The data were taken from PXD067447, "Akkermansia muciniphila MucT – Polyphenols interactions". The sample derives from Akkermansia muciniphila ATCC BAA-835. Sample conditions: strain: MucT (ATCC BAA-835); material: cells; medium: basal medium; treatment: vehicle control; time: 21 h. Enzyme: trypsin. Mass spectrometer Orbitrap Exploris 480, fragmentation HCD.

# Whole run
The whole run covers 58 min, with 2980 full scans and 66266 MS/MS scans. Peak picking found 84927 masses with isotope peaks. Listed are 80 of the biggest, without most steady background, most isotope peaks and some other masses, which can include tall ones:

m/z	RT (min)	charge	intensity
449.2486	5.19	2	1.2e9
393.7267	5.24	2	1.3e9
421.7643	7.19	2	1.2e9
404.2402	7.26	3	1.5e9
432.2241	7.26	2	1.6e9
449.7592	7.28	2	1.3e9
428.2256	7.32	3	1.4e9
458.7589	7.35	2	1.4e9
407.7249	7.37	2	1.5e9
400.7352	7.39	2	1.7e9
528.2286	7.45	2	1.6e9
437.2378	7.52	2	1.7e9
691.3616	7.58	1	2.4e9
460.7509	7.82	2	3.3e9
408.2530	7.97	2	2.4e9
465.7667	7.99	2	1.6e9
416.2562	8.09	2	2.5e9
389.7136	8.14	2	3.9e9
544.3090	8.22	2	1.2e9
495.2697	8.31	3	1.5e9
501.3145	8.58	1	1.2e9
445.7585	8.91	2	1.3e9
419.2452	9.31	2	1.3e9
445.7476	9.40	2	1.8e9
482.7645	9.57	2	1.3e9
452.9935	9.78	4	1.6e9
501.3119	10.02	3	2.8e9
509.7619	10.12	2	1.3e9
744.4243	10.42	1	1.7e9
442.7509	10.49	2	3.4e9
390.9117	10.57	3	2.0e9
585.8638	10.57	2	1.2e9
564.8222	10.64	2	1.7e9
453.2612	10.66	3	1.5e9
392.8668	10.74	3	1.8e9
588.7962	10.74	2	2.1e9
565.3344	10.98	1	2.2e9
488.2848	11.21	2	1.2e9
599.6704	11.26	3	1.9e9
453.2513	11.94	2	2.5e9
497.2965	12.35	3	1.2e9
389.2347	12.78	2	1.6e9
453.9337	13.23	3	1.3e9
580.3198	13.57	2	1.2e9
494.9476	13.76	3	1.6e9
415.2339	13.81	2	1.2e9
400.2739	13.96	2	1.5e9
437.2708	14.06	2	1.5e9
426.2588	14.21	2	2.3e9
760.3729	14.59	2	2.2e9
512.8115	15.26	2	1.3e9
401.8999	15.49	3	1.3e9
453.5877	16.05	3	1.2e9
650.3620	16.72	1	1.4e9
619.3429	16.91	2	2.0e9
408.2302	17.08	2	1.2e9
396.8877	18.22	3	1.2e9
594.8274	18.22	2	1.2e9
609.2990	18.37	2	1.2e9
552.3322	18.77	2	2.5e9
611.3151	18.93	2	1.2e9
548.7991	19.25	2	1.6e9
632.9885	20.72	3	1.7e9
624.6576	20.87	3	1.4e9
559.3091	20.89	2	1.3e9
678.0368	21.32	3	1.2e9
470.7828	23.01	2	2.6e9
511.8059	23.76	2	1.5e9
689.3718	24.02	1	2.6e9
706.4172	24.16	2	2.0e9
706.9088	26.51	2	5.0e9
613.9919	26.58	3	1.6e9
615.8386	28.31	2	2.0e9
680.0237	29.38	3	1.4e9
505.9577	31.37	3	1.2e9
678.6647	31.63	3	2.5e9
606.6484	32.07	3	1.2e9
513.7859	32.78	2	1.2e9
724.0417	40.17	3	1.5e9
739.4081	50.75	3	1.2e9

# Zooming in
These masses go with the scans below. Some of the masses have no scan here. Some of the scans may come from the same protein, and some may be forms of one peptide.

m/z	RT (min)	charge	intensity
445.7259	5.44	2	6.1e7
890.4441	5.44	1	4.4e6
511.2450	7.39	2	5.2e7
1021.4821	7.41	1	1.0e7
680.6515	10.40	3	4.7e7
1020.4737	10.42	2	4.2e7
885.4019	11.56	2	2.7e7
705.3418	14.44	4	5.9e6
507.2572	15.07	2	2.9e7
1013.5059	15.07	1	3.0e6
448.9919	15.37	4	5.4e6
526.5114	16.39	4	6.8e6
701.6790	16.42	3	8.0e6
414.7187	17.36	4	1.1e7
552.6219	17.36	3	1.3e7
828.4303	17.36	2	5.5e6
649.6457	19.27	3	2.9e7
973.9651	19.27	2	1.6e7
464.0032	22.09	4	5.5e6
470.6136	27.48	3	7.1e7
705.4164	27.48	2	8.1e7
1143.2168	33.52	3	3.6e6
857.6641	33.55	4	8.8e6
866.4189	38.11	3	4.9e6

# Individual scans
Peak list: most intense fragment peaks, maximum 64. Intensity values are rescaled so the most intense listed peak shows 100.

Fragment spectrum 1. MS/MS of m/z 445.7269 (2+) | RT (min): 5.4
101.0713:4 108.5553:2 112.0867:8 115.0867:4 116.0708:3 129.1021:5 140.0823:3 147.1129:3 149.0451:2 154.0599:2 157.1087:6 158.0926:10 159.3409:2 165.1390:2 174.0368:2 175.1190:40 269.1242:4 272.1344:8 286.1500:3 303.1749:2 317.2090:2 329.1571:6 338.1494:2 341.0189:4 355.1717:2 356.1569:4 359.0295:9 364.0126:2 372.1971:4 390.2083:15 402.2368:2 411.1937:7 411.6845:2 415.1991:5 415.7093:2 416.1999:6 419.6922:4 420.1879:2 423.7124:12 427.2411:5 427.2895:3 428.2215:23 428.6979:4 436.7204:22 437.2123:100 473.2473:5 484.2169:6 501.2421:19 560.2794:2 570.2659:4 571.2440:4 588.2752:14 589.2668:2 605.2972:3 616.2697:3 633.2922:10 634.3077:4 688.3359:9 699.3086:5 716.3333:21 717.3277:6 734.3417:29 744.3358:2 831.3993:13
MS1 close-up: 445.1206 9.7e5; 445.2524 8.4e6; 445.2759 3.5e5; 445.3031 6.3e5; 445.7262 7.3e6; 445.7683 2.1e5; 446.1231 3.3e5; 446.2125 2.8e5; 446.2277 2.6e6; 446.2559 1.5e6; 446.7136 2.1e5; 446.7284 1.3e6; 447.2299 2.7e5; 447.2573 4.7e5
Hits:
  RTNESQR, confident, 99%
Fragment matches: 101.0713: immonium Q; 112.0867: immonium R-NH3; 157.1087: y1-H2O; 158.0926: y1-NH3; 175.1190: y1; 286.1500: y2-NH3; 303.1749: y2; 355.1717: b3-NH3; 372.1971: b3; 390.2083: y3; 436.7204: parent-H2O^2; 437.2123: parent-NH3^2; 473.2473: a4; 484.2169: b4-NH3; 501.2421: b4; 560.2794: a5; 570.2659: b5-H2O; 571.2440: b5-NH3; 588.2752: b5; 616.2697: y5-NH3; 633.2922: y5; 688.3359: a6; 699.3086: b6-NH3; 716.3333: b6; 717.3277: y6-NH3; 734.3417: y6

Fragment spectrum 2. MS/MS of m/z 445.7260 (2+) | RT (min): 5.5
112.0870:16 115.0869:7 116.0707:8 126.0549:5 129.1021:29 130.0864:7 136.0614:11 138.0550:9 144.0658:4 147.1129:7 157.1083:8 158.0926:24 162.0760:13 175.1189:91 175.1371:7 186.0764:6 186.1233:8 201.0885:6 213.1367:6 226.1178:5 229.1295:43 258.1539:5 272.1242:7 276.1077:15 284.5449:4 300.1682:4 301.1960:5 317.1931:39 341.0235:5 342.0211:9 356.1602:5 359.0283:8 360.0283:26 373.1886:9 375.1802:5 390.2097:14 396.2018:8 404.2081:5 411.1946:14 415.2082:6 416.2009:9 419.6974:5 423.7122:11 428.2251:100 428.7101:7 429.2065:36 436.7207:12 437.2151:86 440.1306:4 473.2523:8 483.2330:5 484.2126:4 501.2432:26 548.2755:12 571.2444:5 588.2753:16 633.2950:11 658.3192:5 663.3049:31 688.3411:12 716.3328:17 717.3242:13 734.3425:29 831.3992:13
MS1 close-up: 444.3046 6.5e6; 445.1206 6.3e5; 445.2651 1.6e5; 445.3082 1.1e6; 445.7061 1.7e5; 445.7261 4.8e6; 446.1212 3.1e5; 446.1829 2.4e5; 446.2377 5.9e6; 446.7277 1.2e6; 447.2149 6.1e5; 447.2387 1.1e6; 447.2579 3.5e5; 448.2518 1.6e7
The same precursor as scan 1 and at about the same time. The peaks in common include that scan's b4, b5, b6, y1, y3, y5 and y6.
Hits:
  RTNESQR, confident, 99%
Fragment matches: 112.0870: immonium R-NH3; 157.1083: y1-H2O; 158.0926: y1-NH3; 175.1189: y1; 258.1539: b2; 390.2097: y3; 436.7207: parent-H2O^2; 437.2151: parent-NH3^2; 483.2330: b4-H2O; 484.2126: b4-NH3; 501.2432: b4; 571.2444: b5-NH3; 588.2753: b5; 633.2950: y5; 688.3411: a6; 716.3328: b6; 734.3425: y6

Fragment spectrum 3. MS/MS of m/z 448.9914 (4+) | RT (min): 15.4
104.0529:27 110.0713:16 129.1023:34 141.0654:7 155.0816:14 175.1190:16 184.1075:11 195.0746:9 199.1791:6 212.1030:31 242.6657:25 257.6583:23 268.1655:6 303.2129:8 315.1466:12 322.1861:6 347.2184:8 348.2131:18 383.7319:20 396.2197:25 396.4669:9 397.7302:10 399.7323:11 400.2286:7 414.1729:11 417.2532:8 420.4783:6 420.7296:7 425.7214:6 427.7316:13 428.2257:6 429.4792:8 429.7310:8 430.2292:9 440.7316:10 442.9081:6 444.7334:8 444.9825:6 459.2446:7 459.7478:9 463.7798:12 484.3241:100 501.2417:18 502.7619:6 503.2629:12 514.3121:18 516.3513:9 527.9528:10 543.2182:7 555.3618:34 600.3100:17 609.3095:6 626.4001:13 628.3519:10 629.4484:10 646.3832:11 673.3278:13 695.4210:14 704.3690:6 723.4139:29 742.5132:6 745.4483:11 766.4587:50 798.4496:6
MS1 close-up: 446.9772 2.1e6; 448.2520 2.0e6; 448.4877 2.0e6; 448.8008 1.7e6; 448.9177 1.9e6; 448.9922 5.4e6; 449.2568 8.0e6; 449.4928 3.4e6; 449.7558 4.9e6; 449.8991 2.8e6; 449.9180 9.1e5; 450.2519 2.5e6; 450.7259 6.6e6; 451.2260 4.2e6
Hits:
  NPHFEELKAVNPNKR, confident, 99%
Fragment matches: 110.0713: immonium H; 175.1190: y1; 184.1075: a2; 195.0746: b2-NH3; 212.1030: b2; 257.6583: y4^2; 303.2129: y2; 347.2184: y9^3; 396.2197: y13^4; 396.4669: y13^4 13C; 399.7323: y7^2; 400.2286: y3-NH3; 417.2532: y3; 420.4783: y14^4; 420.7296: y14^4 13C; 444.7334: parent-NH3^4; 444.9825: parent-NH3^4 13C; 463.7798: y8^2; 514.3121: y4; 527.9528: y13^3; 543.2182: int HFEE; 628.3519: y5; 798.4496: y7

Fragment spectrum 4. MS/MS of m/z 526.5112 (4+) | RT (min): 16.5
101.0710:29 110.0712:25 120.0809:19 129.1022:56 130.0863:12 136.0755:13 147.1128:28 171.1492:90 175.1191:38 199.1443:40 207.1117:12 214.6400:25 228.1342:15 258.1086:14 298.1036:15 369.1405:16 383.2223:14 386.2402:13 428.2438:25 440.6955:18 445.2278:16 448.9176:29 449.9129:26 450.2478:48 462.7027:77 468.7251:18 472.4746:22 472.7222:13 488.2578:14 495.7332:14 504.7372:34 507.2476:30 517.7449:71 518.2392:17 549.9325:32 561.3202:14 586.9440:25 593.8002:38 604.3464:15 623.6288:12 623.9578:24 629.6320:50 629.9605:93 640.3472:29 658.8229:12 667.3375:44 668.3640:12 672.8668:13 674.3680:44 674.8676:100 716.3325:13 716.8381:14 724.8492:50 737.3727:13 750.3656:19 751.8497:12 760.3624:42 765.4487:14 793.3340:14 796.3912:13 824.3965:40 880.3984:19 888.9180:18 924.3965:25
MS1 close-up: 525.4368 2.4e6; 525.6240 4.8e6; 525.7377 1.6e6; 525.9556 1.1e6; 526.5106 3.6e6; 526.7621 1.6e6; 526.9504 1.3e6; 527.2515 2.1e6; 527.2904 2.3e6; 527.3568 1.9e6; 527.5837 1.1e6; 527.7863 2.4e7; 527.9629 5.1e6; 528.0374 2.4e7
Hits:
  VVQEGAADFSEDAAREPRR, confident, 99%
Fragment matches: 101.0710: immonium Q; 120.0809: immonium F; 171.1492: a2; 175.1191: y1; 199.1443: b2; 214.6400: y3^2; 258.1086: int EGA; 445.2278: y11^3; 507.2476: y13^3; 549.9325: y15^3; 593.8002: y10^2; 658.8229: y11-NH3^2; 667.3375: y11^2; 716.3325: y12-NH3^2; 716.8381: y12-NH3^2 13C; 724.8492: y12^2; 751.8497: y13-NH3^2; 760.3624: y13^2; 824.3965: y15^2; 880.3984: y16-NH3^2; 888.9180: y16^2

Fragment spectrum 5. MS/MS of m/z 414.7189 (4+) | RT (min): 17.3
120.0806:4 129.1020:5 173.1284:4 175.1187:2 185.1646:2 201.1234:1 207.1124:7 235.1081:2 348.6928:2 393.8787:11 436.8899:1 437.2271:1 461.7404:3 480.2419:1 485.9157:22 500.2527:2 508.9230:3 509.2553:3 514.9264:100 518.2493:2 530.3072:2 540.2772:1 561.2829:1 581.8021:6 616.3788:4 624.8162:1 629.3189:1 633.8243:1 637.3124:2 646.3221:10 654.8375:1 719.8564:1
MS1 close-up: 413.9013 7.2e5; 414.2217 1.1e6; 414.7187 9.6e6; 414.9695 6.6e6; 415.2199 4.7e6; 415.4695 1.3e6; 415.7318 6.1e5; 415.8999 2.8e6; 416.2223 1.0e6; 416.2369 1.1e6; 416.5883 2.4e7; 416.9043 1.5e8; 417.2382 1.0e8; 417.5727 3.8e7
Hits:
  ISFETRPERYTTR, confident, 99%
Fragment matches: 120.0806: immonium F; 173.1284: a2; 175.1187: y1; 201.1234: b2; 207.1124: int SF-CO; 235.1081: int SF; 348.6928: y5^2; 393.8787: y9^3; 436.8899: y10^3; 437.2271: y10^3 13C; 461.7404: y7^2; 485.9157: y11^3; 514.9264: y12^3; 540.2772: y4; 581.8021: y9-NH3^2; 646.3221: y10-NH3^2; 654.8375: y10^2; 719.8564: y11-NH3^2

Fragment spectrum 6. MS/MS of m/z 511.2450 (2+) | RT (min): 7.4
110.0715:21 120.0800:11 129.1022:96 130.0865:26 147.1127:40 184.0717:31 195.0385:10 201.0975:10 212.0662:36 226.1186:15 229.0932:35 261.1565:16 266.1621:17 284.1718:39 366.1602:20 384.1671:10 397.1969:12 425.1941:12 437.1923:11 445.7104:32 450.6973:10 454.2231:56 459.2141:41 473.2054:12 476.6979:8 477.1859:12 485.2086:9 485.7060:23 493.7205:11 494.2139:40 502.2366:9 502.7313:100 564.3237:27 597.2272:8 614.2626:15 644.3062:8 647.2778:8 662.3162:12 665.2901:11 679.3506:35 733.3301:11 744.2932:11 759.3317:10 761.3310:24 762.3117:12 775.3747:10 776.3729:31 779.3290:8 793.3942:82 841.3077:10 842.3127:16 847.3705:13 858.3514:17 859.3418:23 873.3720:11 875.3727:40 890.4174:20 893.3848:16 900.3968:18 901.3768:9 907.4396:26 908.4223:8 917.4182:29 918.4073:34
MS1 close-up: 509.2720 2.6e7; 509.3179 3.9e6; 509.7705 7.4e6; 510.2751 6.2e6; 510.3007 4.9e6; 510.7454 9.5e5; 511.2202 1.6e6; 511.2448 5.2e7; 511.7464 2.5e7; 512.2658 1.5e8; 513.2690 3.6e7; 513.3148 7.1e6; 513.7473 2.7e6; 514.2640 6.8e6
Hits:
  NNNDRFNK, confident, 99%
Fragment matches: 120.0800: immonium F; 129.1022: y1-H2O; 130.0865: y1-NH3; 147.1127: y1; 201.0975: a2; 212.0662: b2-NH3; 229.0932: b2; 261.1565: y2; 397.1969: y6^2; 445.7104: y7-NH3^2; 454.2231: y7^2; 502.2366: parent-H2O^2; 502.7313: parent-NH3^2; 564.3237: y4; 614.2626: b5; 679.3506: y5; 761.3310: b6; 776.3729: y6-NH3; 793.3942: y6; 858.3514: b7-NH3; 875.3727: b7; 890.4174: y7-NH3; 907.4396: y7

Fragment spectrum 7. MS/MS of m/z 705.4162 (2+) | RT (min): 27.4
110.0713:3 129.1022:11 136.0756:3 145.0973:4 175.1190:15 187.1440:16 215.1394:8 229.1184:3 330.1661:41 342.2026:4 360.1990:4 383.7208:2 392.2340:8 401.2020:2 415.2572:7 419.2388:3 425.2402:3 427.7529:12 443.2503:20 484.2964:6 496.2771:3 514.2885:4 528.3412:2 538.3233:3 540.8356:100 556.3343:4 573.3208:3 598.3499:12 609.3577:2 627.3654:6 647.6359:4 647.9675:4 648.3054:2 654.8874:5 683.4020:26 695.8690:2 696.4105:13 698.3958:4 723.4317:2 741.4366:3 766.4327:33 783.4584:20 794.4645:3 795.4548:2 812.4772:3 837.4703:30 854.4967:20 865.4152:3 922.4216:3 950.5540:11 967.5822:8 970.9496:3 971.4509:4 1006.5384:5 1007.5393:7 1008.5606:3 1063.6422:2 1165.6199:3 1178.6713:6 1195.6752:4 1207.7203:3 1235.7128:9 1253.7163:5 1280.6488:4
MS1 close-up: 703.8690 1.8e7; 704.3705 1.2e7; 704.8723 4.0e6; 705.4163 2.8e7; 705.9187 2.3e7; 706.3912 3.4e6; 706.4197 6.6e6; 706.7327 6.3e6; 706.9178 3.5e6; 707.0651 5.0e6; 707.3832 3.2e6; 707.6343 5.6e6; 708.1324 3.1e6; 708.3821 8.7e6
Hits:
  TLDLIAPIGRGQR, confident, 99%
Fragment matches: 175.1190: y1; 187.1440: a2; 215.1394: b2; 229.1184: int LD; 330.1661: b3; 342.2026: int LDL; 360.1990: y3; 383.7208: y7-NH3^2; 392.2340: y7^2; 415.2572: a4; 419.2388: y8-NH3^2; 425.2402: b4-H2O; 427.7529: y8^2; 443.2503: b4; 484.2964: y9^2; 528.3412: a5; 538.3233: b5-H2O; 540.8356: y10^2; 556.3343: b5; 573.3208: y5; 598.3499: y11^2; 609.3577: b6-H2O; 627.3654: b6; 654.8874: y12^2; 696.4105: parent-H2O^2; 766.4327: y7-NH3; 783.4584: y7; 837.4703: y8-NH3; 854.4967: y8; 950.5540: y9-NH3; 967.5822: y9; 1063.6422: y10-NH3; 1178.6713: y11-NH3; 1207.7203: a12; 1235.7128: b12

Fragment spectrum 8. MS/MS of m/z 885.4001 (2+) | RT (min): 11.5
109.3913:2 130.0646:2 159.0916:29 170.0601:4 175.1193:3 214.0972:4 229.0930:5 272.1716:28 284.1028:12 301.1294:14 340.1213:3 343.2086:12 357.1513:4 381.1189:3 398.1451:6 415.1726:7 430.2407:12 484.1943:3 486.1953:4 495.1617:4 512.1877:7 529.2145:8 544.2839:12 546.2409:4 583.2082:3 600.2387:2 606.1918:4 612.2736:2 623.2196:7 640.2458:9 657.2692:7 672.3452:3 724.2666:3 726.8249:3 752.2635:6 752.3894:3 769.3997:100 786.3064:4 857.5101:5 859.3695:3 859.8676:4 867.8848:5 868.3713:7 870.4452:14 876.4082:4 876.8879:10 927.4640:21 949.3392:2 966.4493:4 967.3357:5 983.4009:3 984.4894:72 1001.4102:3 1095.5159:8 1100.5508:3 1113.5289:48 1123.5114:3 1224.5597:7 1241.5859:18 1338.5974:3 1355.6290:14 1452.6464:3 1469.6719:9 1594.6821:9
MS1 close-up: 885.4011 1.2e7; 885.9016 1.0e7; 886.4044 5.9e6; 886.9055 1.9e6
Hits:
  WNNNQEGGTPQNSAPR, confident, 99%
Fragment matches: 159.0916: immonium W; 175.1193: y1; 229.0930: int NN; 272.1716: y2; 284.1028: b2-NH3; 301.1294: b2; 343.2086: y3; 357.1513: int NNQ; 398.1451: b3-NH3; 415.1726: b3; 430.2407: y4; 486.1953: int NNQE; 512.1877: b4-NH3; 529.2145: b4; 544.2839: y5; 640.2458: b5-NH3; 657.2692: b5; 672.3452: y6; 726.8249: y14-NH3^2; 769.3997: y7; 870.4452: y8; 876.8879: parent-NH3^2; 927.4640: y9; 983.4009: b9-H2O; 984.4894: y10; 1001.4102: b9; 1095.5159: y11-H2O; 1113.5289: y11; 1224.5597: y12-NH3; 1241.5859: y12; 1338.5974: y13-NH3; 1355.6290: y13; 1452.6464: y14-NH3; 1469.6719: y14

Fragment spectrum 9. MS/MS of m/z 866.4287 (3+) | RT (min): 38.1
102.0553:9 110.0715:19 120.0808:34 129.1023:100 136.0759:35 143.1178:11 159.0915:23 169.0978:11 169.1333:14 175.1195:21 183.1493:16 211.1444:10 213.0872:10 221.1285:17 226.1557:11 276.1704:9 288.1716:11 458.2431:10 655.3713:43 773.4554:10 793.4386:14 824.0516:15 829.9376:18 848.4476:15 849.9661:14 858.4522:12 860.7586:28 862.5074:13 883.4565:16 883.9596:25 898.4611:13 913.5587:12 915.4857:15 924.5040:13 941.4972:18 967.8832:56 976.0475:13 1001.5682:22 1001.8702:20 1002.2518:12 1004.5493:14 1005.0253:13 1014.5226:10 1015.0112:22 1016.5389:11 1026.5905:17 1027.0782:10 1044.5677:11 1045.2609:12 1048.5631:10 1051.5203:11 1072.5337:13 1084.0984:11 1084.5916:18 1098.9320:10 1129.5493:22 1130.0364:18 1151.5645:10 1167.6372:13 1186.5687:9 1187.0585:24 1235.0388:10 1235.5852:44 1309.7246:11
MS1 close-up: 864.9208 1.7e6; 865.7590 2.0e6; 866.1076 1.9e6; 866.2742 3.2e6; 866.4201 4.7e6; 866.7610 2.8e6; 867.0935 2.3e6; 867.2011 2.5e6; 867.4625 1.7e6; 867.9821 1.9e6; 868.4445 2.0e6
Hits:
  KPDNDFDAFAEAVYVPQDMIRR, probable, 90%
Fragment matches: 102.0553: immonium E; 120.0808: immonium F; 136.0759: immonium Y; 175.1195: y1; 226.1557: b2; 288.1716: y4^2; 458.2431: y7^2; 860.7586: parent-NH3^3; 883.4565: y15^2; 883.9596: y15^2 13C; 898.4611: y7-NH3; 915.4857: y7; 1014.5226: y17^2; 1186.5687: y20^2

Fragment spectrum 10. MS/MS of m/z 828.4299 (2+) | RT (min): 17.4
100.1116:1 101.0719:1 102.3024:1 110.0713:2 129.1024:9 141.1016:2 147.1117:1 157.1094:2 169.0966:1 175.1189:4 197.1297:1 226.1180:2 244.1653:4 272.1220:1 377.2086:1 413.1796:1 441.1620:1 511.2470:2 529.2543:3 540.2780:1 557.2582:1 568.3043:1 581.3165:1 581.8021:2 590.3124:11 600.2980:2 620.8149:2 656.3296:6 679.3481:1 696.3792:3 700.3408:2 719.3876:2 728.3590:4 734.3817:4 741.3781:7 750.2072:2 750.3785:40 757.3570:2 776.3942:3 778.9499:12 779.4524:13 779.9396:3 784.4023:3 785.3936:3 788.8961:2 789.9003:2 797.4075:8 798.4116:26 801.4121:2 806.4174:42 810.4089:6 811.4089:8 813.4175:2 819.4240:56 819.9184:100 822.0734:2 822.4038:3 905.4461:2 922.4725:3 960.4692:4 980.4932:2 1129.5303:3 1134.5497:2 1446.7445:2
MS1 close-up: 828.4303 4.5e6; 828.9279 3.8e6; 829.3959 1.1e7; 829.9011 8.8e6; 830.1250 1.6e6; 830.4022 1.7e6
Hits:
  ISFETRPERYTTR, confident, 99%
Fragment matches: 157.1094: y1-H2O; 175.1189: y1; 377.2086: y3; 540.2780: y4; 581.3165: y9-H2O^2; 581.8021: y9-NH3^2; 590.3124: y9^2; 679.3481: y5-NH3; 696.3792: y5; 728.3590: y11^2; 734.3817: b6; 741.3781: b12^2; 813.4175: b7-H2O; 819.4240: parent-H2O^2; 819.9184: parent-NH3^2; 905.4461: y7-NH3; 922.4725: y7; 960.4692: b8

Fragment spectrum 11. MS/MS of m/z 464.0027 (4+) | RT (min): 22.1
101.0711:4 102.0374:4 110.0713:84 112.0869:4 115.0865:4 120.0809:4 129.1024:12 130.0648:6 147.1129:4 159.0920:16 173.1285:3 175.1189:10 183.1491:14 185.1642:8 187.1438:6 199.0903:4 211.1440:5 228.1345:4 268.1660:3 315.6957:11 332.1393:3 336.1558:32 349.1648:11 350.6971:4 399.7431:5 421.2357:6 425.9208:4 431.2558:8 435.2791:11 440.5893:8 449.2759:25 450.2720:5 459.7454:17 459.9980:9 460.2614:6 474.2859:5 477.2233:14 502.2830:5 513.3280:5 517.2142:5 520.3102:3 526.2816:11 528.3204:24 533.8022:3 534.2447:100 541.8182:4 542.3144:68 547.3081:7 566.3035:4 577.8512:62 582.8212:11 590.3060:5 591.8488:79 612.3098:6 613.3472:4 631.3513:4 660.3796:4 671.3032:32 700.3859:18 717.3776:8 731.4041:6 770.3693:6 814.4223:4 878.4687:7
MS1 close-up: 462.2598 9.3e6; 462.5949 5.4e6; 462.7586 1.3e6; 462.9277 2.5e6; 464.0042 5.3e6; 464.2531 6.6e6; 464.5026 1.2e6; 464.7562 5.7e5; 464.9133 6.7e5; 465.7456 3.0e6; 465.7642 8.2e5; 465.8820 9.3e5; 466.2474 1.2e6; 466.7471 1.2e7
Hits:
  RFGLRPAVWVHGQACR, confident, 99%
Fragment matches: 101.0711: immonium Q; 110.0713: immonium H; 112.0869: immonium R-NH3; 120.0809: immonium F; 159.0920: immonium W; 175.1189: y1; 268.1660: int PAV; 315.6957: b5^2; 332.1393: y3-NH3; 336.1558: y6^2; 349.1648: y3; 399.7431: b7^2; 440.5893: b11^3; 449.2759: b8^2; 459.7454: parent-NH3^4; 459.9980: parent-NH3^4 13C; 474.2859: b4; 477.2233: y4; 502.2830: b13^3; 517.2142: y5-NH3; 533.8022: b9-NH3^2; 534.2447: y5; 542.3144: b9^2; 566.3035: y15^3; 591.8488: b10^2; 612.3098: y11^2; 660.3796: b11^2; 671.3032: y6; 770.3693: y7

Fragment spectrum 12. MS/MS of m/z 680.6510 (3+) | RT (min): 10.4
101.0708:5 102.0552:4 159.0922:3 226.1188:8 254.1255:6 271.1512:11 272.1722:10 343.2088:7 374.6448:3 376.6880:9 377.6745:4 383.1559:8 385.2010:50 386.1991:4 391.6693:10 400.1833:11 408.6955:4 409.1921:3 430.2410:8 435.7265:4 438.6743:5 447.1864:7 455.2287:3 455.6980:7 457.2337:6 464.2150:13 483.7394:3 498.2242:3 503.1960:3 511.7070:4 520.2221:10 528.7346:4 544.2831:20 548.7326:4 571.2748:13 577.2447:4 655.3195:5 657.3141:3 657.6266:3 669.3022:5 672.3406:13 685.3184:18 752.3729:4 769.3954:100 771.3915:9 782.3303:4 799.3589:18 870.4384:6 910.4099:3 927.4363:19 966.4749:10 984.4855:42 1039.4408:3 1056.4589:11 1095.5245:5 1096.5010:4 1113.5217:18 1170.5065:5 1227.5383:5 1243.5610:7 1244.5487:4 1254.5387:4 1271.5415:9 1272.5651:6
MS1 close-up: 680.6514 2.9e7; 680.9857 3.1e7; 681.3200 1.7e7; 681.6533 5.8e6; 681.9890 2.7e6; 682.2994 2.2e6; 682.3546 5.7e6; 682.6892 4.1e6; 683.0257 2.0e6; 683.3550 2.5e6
Relative to scan 8, the neutral mass is about 270.15 Da heavier. Recurring here: that scan's y3, y4, y5, y6, y7, y8, y10 and y11. Moved by the same mass: scan 8's b2 to 571.2748 (b4 here), b3 to 685.3184 (b5 here), b4 to 799.3589 (b6 here), b9 to 1271.5415 (b11 here).
Hits:
  NRWNNNQEGGTPQNSAPR, confident, 99%
Fragment matches: 101.0708: immonium Q; 102.0552: immonium E; 159.0922: immonium W; 226.1188: int PQ; 254.1255: b2-NH3; 271.1512: b2; 272.1722: y2; 343.2088: y3; 376.6880: y7-NH3^2; 385.2010: y7^2; 391.6693: b6-NH3^2; 400.1833: b6^2; 430.2410: y4; 435.7265: y8^2; 455.2287: y9-H2O^2; 455.6980: b7-NH3^2; 457.2337: b3; 464.2150: b7^2; 483.7394: y10-H2O^2; 520.2221: b8-NH3^2; 528.7346: b8^2; 544.2831: y5; 548.7326: b9-NH3^2; 571.2748: b4; 577.2447: b10-NH3^2; 655.3195: y6-NH3; 672.3406: y6; 685.3184: b5; 752.3729: y7-NH3; 769.3954: y7; 782.3303: b6-NH3; 799.3589: b6; 870.4384: y8; 966.4749: y10-H2O; 984.4855: y10; 1039.4408: b8-NH3; 1056.4589: b8; 1095.5245: y11-H2O; 1096.5010: y11-NH3; 1113.5217: y11; 1170.5065: b10; 1243.5610: a11; 1254.5387: b11-NH3; 1271.5415: b11

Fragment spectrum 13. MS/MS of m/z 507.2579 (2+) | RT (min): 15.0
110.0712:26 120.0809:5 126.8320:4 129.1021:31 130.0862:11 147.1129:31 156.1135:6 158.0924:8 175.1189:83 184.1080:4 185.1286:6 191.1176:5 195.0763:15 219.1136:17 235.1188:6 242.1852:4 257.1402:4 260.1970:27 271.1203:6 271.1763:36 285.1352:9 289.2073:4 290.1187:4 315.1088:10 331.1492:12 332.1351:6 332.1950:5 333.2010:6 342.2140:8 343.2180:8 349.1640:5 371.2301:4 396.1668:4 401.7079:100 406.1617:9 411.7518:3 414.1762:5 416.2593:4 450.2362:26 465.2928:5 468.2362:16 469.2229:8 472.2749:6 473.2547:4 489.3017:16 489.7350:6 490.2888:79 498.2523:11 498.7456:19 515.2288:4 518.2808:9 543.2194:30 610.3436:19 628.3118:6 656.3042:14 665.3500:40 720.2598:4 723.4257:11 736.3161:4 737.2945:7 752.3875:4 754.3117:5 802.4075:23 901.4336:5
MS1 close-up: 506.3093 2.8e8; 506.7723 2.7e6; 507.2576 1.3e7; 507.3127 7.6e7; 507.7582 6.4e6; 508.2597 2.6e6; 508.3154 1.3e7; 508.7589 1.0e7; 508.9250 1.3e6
Hits:
  NPHFEELK, confident, 99%
Fragment matches: 110.0712: immonium H; 120.0809: immonium F; 129.1021: y1-H2O; 130.0862: y1-NH3; 147.1129: y1; 184.1080: a2; 195.0763: b2-NH3; 235.1188: int PH; 242.1852: y2-H2O; 257.1402: int HF-CO; 260.1970: y2; 285.1352: int HF; 331.1492: b3-H2O; 332.1351: b3-NH3; 349.1640: b3; 371.2301: y3-H2O; 396.1668: int HFE-H2O; 401.7079: y6^2; 406.1617: int FEE; 414.1762: int HFE; 450.2362: y7^2; 498.2523: parent-H2O^2; 498.7456: parent-NH3^2; 518.2808: y4; 543.2194: int HFEE; 665.3500: y5; 737.2945: b6-NH3; 754.3117: b6; 802.4075: y6

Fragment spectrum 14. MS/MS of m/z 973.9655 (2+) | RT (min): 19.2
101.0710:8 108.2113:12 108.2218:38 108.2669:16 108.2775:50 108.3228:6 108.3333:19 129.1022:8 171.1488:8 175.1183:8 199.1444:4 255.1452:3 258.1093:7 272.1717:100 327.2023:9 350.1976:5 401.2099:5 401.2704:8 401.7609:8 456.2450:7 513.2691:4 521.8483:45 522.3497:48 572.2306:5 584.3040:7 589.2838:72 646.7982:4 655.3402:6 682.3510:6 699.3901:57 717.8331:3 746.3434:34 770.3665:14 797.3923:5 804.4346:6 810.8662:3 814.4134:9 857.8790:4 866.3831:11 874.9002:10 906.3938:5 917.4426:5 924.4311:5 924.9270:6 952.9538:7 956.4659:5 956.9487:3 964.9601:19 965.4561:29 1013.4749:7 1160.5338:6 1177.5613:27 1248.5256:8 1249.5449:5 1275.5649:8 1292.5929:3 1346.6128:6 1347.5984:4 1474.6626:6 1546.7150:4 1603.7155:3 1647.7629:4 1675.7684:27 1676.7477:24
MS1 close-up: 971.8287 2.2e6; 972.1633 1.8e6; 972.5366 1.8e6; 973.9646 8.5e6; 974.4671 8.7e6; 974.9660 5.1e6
Against scan 4, the neutral mass is about 156.10 Da lighter. Recurring here: scan 4's b2 and y1. Moved by the same mass, divided by the ion's charge: scan 4's y11^2 to 589.2838 (y10^2 here), y12^2 to 646.7982 (y11^2 here), y15^2 to 746.3434 (y14^2 here), y16^2 to 810.8662 (y15^2 here).
Hits:
  VVQEGAADFSEDAAREPR, confident, 99%
Fragment matches: 101.0710: immonium Q; 171.1488: a2; 175.1183: y1; 199.1444: b2; 255.1452: y2-NH3; 258.1093: int QE; 272.1717: y2; 327.2023: b3; 401.2099: y3; 456.2450: b4; 513.2691: b5; 584.3040: b6; 589.2838: y10^2; 646.7982: y11^2; 655.3402: b7; 699.3901: y6; 717.8331: y13^2; 746.3434: y14^2; 770.3665: b8; 797.3923: y7-NH3; 810.8662: y15^2; 814.4134: y7; 866.3831: y16-NH3^2; 874.9002: y16^2; 917.4426: b9; 924.4311: y17^2; 924.9270: y17^2 13C; 964.9601: parent-H2O^2; 965.4561: parent-NH3^2; 1013.4749: y9-NH3; 1160.5338: y10-NH3; 1177.5613: y10; 1248.5256: b12; 1275.5649: y11-NH3; 1292.5929: y11; 1474.6626: y14-NH3; 1546.7150: b15; 1647.7629: a16; 1675.7684: b16

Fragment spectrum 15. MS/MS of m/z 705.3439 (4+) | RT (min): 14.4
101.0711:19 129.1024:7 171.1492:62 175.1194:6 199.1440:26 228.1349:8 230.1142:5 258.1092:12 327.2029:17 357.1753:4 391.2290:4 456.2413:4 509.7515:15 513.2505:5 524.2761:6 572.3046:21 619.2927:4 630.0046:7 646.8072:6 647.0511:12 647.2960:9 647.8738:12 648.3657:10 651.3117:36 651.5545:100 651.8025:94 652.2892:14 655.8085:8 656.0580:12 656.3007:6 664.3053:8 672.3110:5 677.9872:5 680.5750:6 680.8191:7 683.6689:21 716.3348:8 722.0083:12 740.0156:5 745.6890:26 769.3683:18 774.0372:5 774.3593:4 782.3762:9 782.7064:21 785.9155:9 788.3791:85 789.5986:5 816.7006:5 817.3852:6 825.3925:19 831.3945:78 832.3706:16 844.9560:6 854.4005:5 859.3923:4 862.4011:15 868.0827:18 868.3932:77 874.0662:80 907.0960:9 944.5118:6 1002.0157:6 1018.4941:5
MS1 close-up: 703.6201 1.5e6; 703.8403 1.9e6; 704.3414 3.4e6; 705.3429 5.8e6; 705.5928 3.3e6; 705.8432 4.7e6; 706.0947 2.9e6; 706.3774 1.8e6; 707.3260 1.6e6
Against scan 4, this peptide measures about 715.33 Da heavier. The peaks in common include scan 4's b2 and y1. Shifted by that mass, divided by the ion's charge: scan 4's y3^2 to 572.3046 (y9^2 here), y11^3 to 683.6689 (y17^3 here), y13^3 to 745.6890 (y19^3 here), y15^3 to 788.3791 (y21^3 here).
Hits:
  VVQEGAADFSEDAAREPRRTNESQR, probable, 90%
Fragment matches: 101.0711: immonium Q; 171.1492: a2; 175.1194: y1; 199.1440: b2; 228.1349: int VQ; 230.1142: int QE-CO; 258.1092: int QE; 327.2029: b3; 357.1753: int VQE; 456.2413: b4; 524.2761: y13^3; 572.3046: y9^2; 655.8085: y23^4; 656.0580: y23^4 13C; 680.5750: y24^4; 683.6689: y17^3; 716.3348: y6-H2O; 722.0083: y18^3; 745.6890: y19^3; 769.3683: y20^3; 785.9155: y13^2; 788.3791: y21^3; 831.3945: y22^3; 874.0662: y23^3; 907.0960: y24^3

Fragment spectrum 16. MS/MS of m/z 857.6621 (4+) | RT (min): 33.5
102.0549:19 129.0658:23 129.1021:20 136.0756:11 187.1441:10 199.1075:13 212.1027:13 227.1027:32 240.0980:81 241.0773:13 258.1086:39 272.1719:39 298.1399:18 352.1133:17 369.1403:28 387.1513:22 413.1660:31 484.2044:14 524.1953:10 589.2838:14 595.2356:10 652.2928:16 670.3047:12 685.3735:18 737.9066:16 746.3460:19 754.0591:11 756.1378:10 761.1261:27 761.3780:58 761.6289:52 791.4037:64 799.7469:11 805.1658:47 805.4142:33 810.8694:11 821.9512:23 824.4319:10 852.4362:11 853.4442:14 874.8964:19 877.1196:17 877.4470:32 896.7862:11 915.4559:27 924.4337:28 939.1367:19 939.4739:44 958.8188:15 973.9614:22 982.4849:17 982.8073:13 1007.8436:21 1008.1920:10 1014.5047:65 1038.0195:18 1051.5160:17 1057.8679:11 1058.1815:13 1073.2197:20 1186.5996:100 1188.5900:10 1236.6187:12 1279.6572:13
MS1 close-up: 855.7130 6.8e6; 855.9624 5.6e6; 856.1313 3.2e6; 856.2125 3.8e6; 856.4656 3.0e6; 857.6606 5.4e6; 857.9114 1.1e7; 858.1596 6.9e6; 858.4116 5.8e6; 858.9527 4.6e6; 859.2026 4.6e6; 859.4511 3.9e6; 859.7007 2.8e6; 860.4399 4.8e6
Relative to scan 14, this peptide measures about 1480.70 Da heavier. Recurring here: that scan's y2, y10^2, y14^2, y15^2, y16^2 and y17^2.
Hits:
  EQEPEADASVPSIKVVQEGAADFSEDAAREPR, confident, 99%
Fragment matches: 102.0549: a1; 129.0658: int GA; 199.1075: int EP-CO; 227.1027: int EP; 240.0980: b2-H2O; 258.1086: b2; 272.1719: y2; 298.1399: int PEA; 369.1403: b3-H2O; 387.1513: b3; 413.1660: int PEAD; 484.2044: b4; 589.2838: y10^2; 595.2356: b5-H2O; 746.3460: y14^2; 761.1261: y29^4; 761.3780: y29^4 13C; 761.6289: y29^4 13C2; 791.4037: y22^3; 810.8694: y15^2; 824.4319: y23^3; 853.4442: y24^3; 874.8964: y16^2; 877.1196: y25^3; 877.4470: y25^3 13C; 915.4559: y26^3; 924.4337: y17^2; 939.1367: y27^3; 939.4739: y27^3 13C; 973.9614: y18^2; 1014.5047: y29^3; 1038.0195: y19^2; 1186.5996: y22^2; 1279.6572: y24^2

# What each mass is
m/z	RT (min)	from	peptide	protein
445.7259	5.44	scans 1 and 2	RTNESQR	rho
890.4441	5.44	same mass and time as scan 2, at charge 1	RTNESQR	rho
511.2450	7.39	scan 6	NNNDRFNK	rho
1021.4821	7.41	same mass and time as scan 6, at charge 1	NNNDRFNK	rho
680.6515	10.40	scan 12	NRWNNNQEGGTPQNSAPR	rho
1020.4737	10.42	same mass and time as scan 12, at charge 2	NRWNNNQEGGTPQNSAPR	rho
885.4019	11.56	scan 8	WNNNQEGGTPQNSAPR	rho
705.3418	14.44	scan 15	VVQEGAADFSEDAAREPRRTNESQR	rho
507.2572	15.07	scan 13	NPHFEELK	rho
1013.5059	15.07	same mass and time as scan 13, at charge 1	NPHFEELK	rho
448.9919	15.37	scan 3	NPHFEELKAVNPNKR	rho
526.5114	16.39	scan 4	VVQEGAADFSEDAAREPRR	rho
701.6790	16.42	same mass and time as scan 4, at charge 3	VVQEGAADFSEDAAREPRR	rho
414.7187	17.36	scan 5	ISFETRPERYTTR	rho
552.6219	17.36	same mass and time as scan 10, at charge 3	ISFETRPERYTTR	rho
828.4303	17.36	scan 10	ISFETRPERYTTR	rho
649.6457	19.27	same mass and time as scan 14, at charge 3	VVQEGAADFSEDAAREPR	rho
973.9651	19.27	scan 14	VVQEGAADFSEDAAREPR	rho
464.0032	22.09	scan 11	RFGLRPAVWVHGQACR	rho
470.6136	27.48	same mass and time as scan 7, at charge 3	TLDLIAPIGRGQR	rho
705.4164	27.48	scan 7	TLDLIAPIGRGQR	rho
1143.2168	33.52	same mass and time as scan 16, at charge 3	EQEPEADASVPSIKVVQEGAADFSEDAAREPR	rho
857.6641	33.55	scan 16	EQEPEADASVPSIKVVQEGAADFSEDAAREPR	rho
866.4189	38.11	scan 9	KPDNDFDAFAEAVYVPQDMIRR	rho

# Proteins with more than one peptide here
- Scans 1, 2, 3, 4, 5, 6, 7, 8, 9, 10, 11, 12, 13, 14, 15 and 16: 14 peptides of Transcription termination factor Rho (rho, B2UQ10). These scans cover residues 194-232, 242-249, 269-286, 310-346 and 370-410 of its 659 residues.